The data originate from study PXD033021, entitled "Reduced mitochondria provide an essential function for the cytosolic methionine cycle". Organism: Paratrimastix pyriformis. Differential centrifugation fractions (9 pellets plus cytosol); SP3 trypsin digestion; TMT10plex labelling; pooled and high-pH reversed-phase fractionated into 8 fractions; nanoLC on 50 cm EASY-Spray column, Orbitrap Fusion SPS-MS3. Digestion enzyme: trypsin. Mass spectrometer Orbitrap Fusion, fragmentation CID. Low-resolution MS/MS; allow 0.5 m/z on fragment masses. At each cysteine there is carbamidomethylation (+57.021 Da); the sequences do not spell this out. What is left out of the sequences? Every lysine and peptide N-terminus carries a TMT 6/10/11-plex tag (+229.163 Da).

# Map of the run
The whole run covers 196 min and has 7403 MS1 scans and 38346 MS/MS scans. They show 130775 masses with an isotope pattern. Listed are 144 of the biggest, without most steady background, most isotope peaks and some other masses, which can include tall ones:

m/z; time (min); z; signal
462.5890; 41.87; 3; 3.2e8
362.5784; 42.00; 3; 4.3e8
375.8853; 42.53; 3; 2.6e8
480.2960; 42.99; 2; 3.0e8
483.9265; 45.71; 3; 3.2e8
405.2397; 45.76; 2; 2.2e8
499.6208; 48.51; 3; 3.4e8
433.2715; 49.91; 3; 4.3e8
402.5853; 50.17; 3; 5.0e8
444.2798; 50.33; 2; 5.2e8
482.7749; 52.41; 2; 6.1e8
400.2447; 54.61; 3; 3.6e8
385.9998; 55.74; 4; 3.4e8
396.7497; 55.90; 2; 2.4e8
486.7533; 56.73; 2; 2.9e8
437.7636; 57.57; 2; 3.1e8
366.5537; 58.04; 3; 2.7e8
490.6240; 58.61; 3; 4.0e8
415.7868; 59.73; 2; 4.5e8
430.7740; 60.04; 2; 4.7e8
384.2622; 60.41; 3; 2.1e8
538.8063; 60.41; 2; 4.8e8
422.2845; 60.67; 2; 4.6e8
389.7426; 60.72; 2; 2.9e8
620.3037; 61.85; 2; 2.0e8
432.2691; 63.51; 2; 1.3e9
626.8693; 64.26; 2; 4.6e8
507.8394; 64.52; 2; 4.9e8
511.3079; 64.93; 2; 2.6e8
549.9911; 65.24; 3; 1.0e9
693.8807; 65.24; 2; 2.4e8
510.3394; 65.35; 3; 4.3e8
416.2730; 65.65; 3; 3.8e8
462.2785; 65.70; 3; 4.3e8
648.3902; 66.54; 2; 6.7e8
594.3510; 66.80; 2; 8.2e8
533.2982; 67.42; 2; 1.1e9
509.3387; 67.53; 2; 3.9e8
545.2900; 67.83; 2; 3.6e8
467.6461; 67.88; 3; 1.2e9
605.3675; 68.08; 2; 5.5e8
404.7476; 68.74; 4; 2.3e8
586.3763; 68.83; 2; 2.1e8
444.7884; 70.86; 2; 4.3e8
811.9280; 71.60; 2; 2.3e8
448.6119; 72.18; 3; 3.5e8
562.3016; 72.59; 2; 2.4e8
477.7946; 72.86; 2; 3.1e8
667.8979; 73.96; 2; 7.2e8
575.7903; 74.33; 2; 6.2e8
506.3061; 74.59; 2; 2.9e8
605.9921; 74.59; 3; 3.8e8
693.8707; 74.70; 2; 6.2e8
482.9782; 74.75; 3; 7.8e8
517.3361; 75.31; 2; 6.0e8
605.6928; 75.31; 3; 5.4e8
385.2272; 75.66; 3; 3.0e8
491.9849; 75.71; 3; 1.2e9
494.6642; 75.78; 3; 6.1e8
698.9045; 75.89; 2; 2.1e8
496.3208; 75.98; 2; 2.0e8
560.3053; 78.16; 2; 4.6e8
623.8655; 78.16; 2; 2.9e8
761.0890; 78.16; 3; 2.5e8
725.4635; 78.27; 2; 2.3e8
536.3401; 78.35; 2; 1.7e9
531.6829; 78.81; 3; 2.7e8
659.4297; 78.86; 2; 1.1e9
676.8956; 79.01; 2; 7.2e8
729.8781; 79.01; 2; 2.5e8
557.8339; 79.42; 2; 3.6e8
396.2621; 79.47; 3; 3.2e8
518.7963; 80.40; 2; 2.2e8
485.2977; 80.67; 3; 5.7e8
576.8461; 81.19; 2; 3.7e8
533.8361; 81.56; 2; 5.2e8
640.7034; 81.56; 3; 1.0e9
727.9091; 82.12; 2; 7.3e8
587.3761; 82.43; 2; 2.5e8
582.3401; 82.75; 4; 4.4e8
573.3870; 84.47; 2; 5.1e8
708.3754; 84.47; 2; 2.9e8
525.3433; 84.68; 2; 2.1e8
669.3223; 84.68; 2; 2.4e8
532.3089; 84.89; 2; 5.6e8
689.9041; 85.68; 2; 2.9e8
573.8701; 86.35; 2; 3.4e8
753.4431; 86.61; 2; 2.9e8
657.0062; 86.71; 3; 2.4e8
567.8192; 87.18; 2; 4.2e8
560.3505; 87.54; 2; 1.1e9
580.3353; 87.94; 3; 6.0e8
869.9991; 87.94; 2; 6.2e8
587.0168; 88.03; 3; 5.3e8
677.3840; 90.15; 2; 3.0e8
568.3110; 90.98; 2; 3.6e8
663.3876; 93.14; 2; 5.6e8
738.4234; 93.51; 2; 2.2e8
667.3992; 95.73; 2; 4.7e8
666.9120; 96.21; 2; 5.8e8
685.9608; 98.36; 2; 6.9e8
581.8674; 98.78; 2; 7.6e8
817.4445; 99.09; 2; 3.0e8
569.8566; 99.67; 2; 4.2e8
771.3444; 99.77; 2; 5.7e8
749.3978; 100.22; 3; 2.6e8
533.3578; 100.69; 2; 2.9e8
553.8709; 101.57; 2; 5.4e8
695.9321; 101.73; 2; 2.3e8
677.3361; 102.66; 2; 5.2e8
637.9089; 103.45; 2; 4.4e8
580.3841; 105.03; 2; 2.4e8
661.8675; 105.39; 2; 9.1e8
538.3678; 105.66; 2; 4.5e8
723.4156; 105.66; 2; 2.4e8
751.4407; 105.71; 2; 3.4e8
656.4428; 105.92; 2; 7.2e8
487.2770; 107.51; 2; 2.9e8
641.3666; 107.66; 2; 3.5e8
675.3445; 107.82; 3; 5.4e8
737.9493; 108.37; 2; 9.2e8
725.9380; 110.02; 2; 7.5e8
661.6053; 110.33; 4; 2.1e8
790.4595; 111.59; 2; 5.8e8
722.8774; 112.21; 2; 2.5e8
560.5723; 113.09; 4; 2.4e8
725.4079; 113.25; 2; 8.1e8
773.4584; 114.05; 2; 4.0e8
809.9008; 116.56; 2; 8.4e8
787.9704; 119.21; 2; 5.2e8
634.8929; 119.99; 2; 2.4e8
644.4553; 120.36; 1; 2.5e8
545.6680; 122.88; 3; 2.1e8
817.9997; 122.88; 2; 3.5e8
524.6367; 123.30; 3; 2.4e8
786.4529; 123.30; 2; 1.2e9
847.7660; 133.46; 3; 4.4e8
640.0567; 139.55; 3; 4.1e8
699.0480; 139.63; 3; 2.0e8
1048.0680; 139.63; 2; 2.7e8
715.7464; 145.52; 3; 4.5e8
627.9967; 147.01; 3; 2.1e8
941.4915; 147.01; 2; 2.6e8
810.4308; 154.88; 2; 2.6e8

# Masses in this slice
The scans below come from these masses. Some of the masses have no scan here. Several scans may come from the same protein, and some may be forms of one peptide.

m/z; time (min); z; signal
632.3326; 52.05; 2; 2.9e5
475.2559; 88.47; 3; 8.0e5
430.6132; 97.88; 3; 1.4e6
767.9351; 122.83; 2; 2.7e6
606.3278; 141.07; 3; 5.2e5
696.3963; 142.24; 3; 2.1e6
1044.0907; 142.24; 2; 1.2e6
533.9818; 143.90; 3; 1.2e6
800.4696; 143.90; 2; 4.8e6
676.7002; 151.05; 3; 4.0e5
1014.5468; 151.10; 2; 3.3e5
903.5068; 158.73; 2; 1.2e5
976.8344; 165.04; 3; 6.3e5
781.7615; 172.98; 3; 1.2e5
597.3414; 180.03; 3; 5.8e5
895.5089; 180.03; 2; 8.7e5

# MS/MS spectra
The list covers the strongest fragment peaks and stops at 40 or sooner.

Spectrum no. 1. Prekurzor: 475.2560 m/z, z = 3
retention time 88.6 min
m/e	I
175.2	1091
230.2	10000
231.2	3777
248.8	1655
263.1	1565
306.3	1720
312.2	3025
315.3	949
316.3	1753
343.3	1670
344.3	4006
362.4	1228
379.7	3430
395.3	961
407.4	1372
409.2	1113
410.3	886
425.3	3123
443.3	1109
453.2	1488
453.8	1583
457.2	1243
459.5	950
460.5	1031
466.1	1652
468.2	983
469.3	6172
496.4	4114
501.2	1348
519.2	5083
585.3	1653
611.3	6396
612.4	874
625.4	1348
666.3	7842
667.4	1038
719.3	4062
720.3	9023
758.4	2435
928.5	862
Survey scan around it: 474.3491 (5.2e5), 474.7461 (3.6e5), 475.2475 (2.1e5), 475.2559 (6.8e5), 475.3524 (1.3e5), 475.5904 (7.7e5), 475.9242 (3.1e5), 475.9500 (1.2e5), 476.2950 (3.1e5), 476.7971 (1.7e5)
Suggested sequence: STTFFDALHR
Confidence: 0.99
Close rivals: none in contention
Peak assignments:
y1 175.2
y4^2+ 248.8
y5^2+ 306.3
y2 312.2
y6^2+ 379.7
b5^2+ 407.4
y3 425.3
y7^2+ 453.2
precursor-18^3+ 469.3
y4 496.4
b3-18 501.2
b3 519.2
y5 611.3
y5 isotope 612.4
b9^2+ 625.4
b4 666.3
b4 isotope 667.4
y6 758.4
b6 928.5

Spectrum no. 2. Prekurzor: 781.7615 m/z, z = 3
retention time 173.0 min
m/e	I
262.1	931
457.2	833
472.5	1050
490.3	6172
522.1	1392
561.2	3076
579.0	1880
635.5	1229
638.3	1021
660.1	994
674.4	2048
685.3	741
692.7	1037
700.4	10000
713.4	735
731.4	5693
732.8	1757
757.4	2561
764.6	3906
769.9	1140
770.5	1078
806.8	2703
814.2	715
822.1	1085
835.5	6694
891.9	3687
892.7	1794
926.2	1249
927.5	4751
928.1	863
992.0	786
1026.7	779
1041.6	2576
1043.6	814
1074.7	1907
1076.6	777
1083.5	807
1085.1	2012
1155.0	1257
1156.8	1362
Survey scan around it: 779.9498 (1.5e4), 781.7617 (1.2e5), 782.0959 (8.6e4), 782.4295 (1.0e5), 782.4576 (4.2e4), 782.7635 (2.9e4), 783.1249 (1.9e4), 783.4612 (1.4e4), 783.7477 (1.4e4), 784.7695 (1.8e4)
Suggested sequence: EDIIPM(ox)VLLDEVGLAEVSR
Confidence: 0.99
Close rivals: none in contention
Peak assignments:
y2 262.1
y4 490.3
y5 561.2
b8^2+ 579.0
b9^2+ 635.5
y6 674.4
b4 or y13^2+ 700.4
y7-18 713.4
y7 731.4
b11^2+ 757.4
b12^2+ 806.8
y15-17^2+ 814.2
b13^2+ 835.5
b14^2+ 891.9
b15^2+ 927.5
b16^2+ 992.0
b17^2+ 1041.6
b7 1043.6
y10 1074.7
b18^2+ 1085.1
b8 1156.8

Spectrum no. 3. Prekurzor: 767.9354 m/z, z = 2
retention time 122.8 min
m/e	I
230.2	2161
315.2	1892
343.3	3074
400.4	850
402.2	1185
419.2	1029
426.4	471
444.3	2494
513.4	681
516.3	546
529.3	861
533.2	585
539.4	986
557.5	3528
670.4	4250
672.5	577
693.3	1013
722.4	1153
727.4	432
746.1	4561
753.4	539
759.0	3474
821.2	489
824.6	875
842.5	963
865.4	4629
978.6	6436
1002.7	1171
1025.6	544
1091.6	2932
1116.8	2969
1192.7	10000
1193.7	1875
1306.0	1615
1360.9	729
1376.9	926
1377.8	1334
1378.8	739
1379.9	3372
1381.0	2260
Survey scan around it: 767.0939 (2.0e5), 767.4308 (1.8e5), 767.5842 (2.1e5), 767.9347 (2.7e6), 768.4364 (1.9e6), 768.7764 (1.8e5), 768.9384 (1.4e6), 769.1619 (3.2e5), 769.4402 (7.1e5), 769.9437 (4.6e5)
Suggested sequence: ITIITACNPFR
Confidence: 0.99
Close rivals: none in contention
Peak assignments:
a1 315.2
b1 343.3
y3-17 402.2
y3 419.2
b2-18 426.4
b2 444.3
y4-17 516.3
a3 529.3
y4 533.2
b3-18 539.4
b3 557.5
b4 670.4
y5 693.3
b5-18 753.4
precursor-18^2+ 759.0
b6-18 824.6
b6 842.5
y7 865.4
y8 978.6
b7 1002.7
y9 1091.6
b8 1116.8
y10 1192.7
y10 isotope 1193.7
b10 1360.9

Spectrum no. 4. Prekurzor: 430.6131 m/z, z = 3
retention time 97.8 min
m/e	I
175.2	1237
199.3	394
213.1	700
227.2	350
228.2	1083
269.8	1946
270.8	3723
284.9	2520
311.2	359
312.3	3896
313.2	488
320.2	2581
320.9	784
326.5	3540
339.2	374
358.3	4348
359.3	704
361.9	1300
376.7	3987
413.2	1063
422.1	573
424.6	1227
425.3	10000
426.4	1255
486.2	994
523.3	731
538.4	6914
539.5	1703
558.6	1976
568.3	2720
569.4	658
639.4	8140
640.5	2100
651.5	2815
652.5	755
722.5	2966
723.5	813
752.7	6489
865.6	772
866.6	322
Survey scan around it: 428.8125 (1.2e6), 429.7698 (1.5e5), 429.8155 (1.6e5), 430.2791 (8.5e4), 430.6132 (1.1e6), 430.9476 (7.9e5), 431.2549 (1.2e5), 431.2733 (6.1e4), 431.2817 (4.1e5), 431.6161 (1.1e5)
Suggested sequence: QPLALLLHR
Confidence: 0.99
Close rivals: none in contention
Peak assignments:
y1 175.2
y3^2+ 213.1
b2^2+ 228.2
y4^2+ 269.8
b3^2+ 284.9
y2 312.3
b4^2+ 320.2
y5^2+ 326.5
b1 358.3
b1 isotope 359.3
y6^2+ 361.9
b5^2+ 376.7
y3 425.3
y3 isotope 426.4
y4 538.4
y4 isotope 539.5
b8^2+ 558.6
b3 568.3
b3 isotope 569.4
b4 639.4
b4 isotope 640.5
y5 651.5
y5 isotope 652.5
y6 722.5
y6 isotope 723.5
b6 865.6
b6 isotope 866.6

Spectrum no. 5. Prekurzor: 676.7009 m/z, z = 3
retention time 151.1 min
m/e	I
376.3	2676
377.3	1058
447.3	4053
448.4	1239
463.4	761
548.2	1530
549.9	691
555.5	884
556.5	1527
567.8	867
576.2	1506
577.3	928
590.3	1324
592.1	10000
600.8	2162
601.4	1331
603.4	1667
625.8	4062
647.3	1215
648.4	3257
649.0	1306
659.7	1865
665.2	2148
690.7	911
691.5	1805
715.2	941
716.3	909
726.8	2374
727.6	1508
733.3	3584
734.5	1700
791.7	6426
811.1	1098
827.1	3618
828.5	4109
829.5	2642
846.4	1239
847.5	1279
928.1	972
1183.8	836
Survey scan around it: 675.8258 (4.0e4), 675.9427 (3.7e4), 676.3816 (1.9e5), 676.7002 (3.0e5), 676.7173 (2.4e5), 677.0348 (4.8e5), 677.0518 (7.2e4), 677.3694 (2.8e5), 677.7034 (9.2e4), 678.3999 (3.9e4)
Suggested sequence: WLEGLPWALGQTGQSR
Confidence: 0.90
Close rivals: none in contention
Peak assignments:
y4 447.3
y4 isotope 448.4
b6^2+ 463.4
y5 548.2
b8^2+ 592.1
y11^2+ 600.8
b9^2+ 648.4
b4 or y7-18 715.2
y7 733.3
y7 isotope 734.5
b12^2+ 791.7
b13-18^2+ 811.1
b5 828.5
b5 isotope 829.5
y8 846.4

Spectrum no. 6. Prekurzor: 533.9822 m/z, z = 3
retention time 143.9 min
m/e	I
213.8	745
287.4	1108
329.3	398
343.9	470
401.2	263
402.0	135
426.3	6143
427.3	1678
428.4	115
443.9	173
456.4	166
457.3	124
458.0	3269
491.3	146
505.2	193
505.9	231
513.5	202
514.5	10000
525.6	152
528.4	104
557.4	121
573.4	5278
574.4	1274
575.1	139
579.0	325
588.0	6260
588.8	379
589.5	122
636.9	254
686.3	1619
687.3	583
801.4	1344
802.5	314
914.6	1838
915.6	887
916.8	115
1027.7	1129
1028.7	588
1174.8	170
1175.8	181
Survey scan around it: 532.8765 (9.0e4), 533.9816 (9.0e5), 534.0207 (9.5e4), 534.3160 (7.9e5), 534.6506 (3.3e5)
Suggested sequence: LLTEDLLFPGPR
Confidence: 0.99
Close rivals: none in contention
Peak assignments:
y4^2+ 213.8
y5^2+ 287.4
y3 329.3
b5^2+ 401.2
y4 426.3
y4 isotope 427.3
y8^2+ or b6^2+ 458.0
y9-18^2+ 513.5
b7^2+ 514.5
b3 557.4
y5 573.4
y5 isotope 574.4
b8-18^2+ 579.0
b8^2+ 588.0
b9^2+ 636.9
y6 or b4 686.3
b5 801.4
b5 isotope 802.5
y8 or b6 914.6
b7 1027.7
b7 isotope 1028.7
b8 1174.8

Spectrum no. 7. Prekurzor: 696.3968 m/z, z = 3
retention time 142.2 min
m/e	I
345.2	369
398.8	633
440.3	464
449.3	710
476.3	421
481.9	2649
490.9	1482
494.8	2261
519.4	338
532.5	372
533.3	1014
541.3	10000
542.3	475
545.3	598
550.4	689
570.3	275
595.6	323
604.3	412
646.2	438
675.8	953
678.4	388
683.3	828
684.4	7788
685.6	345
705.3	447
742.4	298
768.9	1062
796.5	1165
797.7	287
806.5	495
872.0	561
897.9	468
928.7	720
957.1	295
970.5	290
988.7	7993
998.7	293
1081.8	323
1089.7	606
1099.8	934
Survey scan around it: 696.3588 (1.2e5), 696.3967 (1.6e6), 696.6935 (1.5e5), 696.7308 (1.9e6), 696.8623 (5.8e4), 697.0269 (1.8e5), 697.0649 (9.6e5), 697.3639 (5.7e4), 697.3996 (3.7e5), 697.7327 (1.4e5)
Suggested sequence: NLLLITTTPDATAGMLGR
Confidence: 0.99
Close rivals: none in contention
Peak assignments:
y3 345.2
b2-17 440.3
y4 476.3
y10^2+ 494.8
y5 533.3
y11^2+ 545.3
y6 604.3
b4 or b11-18^2+ 683.3
y7 705.3
b13-18^2+ 768.9
b5 796.5
b14^2+ 806.5
b6 897.9
b16^2+ 928.7
b17^2+ 957.1
y10 988.7
b7 998.7
b8-18 1081.8
y11 1089.7
b8 1099.8

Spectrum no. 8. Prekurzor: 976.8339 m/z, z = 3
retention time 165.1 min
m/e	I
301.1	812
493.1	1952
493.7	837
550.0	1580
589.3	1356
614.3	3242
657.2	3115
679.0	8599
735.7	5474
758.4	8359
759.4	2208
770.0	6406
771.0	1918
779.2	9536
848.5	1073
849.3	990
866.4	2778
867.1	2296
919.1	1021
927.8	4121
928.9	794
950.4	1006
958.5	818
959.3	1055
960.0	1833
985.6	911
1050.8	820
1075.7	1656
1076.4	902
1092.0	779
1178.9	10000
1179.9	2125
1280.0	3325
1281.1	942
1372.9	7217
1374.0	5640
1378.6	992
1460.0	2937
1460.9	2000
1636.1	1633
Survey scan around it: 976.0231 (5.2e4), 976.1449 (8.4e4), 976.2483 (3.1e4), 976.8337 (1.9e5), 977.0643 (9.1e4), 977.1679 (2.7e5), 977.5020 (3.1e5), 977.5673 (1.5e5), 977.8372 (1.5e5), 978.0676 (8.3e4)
Suggested sequence: MLDVCHLEELSPAEVPYLWELR
Confidence: 0.90
Close rivals: none in contention
Peak assignments:
b7^2+ 550.0
b3 589.3
b8^2+ 614.3
b9^2+ 679.0
b10^2+ 735.7
b11-18^2+ 770.0
b11^2+ 779.2
b5 848.5
b14^2+ 927.8
b6 985.6
y8 1075.7
y11 1372.9
y11 isotope 1374.0
y12 1460.0
y12 isotope 1460.9

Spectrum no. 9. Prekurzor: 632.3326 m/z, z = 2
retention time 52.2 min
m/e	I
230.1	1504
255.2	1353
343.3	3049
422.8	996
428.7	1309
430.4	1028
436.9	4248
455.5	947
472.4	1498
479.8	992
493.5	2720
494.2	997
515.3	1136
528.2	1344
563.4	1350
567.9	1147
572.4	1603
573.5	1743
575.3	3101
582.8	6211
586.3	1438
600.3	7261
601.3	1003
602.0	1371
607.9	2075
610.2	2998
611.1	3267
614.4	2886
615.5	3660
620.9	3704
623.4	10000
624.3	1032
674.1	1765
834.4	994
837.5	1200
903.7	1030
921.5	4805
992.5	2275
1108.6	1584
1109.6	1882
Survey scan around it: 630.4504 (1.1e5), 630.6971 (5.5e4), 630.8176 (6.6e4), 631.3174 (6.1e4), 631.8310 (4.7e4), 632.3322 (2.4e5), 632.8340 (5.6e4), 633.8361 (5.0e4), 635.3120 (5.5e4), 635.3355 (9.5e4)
Suggested sequence: SLCTTEAPR
Confidence: 0.99
Close rivals: none in contention
Peak assignments:
y2-17 255.2
y3 343.3
b2 430.4
y4 472.4
b3-18 572.4
y5 573.5
precursor-18^2+ 623.4
y7 834.4
b6 921.5
b7 992.5

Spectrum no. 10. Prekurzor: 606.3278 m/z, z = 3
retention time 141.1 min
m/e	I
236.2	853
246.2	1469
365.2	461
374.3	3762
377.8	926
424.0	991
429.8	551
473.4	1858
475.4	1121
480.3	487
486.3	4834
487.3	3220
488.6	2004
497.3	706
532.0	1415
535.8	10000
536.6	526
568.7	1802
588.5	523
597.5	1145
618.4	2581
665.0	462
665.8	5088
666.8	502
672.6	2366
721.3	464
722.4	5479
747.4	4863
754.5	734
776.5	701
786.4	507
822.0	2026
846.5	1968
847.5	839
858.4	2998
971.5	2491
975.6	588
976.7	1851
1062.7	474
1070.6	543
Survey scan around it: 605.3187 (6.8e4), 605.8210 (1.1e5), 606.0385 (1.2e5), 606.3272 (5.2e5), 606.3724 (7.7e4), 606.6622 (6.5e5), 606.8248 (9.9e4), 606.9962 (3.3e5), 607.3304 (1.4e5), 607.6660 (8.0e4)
Suggested sequence: IEADAELVEMLQAR
Confidence: 0.99
Close rivals: none in contention
Peak assignments:
y2 246.2
y3 374.3
y7^2+ 424.0
b6^2+ 429.8
y8^2+ 480.3
b7^2+ 486.3
b8^2+ 535.8
y5 618.4
b10^2+ 665.8
b11^2+ 722.4
y6 747.4
b12^2+ 786.4
b13^2+ 822.0
y7 846.5
y7 isotope 847.5
b6 858.4
b7 971.5
b8 1070.6

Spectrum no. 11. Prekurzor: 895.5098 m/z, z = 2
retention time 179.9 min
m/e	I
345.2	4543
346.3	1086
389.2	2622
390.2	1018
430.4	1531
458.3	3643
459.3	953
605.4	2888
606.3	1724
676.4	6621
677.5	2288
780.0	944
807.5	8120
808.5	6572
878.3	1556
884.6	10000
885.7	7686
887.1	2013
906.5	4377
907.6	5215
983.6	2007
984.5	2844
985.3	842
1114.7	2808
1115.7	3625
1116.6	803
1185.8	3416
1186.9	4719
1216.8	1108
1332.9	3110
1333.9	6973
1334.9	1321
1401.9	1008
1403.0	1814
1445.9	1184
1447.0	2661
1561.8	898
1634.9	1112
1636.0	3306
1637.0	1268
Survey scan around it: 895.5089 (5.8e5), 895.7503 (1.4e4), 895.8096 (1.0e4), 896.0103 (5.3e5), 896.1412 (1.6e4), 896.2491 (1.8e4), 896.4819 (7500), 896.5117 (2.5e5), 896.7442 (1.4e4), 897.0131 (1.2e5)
Suggested sequence: DIFAMVPLVADLTR
Confidence: 0.99
Close rivals: none in contention
Peak assignments:
b1 345.2
y3 389.2
a2 430.4
b2 458.3
b2 isotope 459.3
b3 605.4
b4 676.4
b4 isotope 677.5
b5 807.5
y8 884.6
b6 906.5
y9 983.6
y10 1114.7
y11 1185.8
y12 1332.9
b11 1401.9
y13 1445.9

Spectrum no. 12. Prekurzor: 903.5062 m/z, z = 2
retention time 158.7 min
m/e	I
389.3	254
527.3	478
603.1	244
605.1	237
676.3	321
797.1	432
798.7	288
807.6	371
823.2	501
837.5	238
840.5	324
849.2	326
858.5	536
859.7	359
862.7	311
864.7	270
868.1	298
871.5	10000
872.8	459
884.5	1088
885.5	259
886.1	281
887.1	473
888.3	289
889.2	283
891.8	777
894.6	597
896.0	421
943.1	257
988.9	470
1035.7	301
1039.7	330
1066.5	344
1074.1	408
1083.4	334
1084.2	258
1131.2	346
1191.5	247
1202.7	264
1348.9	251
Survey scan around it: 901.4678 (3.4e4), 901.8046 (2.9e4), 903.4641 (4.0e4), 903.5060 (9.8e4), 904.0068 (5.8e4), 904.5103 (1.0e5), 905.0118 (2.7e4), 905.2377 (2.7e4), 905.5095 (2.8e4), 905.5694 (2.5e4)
Relative to scan 11, this peptide measures about 15.99 Da heavier. The peaks in common include that scan's b4, y3 and y8. Shifted by that mass: that scan's y12 to 1348.9.
Suggested sequence: DIFAM(ox)VPLVADLTR
Confidence: 0.90
Close rivals: none in contention
Peak assignments:
y3 389.3
b4 676.3
y8 884.5
y8 isotope 885.5
y12 1348.9

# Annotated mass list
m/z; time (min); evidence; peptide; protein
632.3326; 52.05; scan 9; SLCTTEAPR; E3 ubiquitin-protein ligase (A0ABQ8UN07)
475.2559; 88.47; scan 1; STTFFDALHR; E3 ubiquitin-protein ligase (A0ABQ8UN07)
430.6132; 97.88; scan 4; QPLALLLHR; E3 ubiquitin-protein ligase (A0ABQ8UN07)
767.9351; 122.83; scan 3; ITIITACNPFR; E3 ubiquitin-protein ligase (A0ABQ8UN07)
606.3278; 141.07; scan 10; IEADAELVEMLQAR; E3 ubiquitin-protein ligase (A0ABQ8UN07)
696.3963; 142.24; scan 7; NLLLITTTPDATAGMLGR; E3 ubiquitin-protein ligase (A0ABQ8UN07)
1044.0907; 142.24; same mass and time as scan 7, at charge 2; NLLLITTTPDATAGMLGR; E3 ubiquitin-protein ligase (A0ABQ8UN07)
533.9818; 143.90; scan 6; LLTEDLLFPGPR; E3 ubiquitin-protein ligase (A0ABQ8UN07)
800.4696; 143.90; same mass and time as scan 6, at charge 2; LLTEDLLFPGPR; E3 ubiquitin-protein ligase (A0ABQ8UN07)
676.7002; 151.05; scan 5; WLEGLPWALGQTGQSR; E3 ubiquitin-protein ligase (A0ABQ8UN07)
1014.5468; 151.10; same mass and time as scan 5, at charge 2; WLEGLPWALGQTGQSR; E3 ubiquitin-protein ligase (A0ABQ8UN07)
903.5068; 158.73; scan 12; DIFAM(ox)VPLVADLTR; E3 ubiquitin-protein ligase (A0ABQ8UN07)
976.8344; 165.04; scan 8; MLDVCHLEELSPAEVPYLWELR; E3 ubiquitin-protein ligase (A0ABQ8UN07)
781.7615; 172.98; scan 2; EDIIPM(ox)VLLDEVGLAEVSR; E3 ubiquitin-protein ligase (A0ABQ8UN07)
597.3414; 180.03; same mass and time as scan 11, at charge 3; DIFAMVPLVADLTR; E3 ubiquitin-protein ligase (A0ABQ8UN07)
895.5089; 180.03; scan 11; DIFAMVPLVADLTR; E3 ubiquitin-protein ligase (A0ABQ8UN07)

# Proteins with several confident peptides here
- Scans 1, 2, 3, 4, 5, 6, 7, 8, 9, 10, 11 and 12: 11 peptides of E3 ubiquitin-protein ligase (PAPYR_3188, A0ABQ8UN07). These scans cover residues 1698-1709, 2023-2033, 2315-2333, 2499-2516, 3010-3023, 3056-3065, 3073-3081, 3183-3196, 3320-3341 and 3623-3647 of its 4819 residues.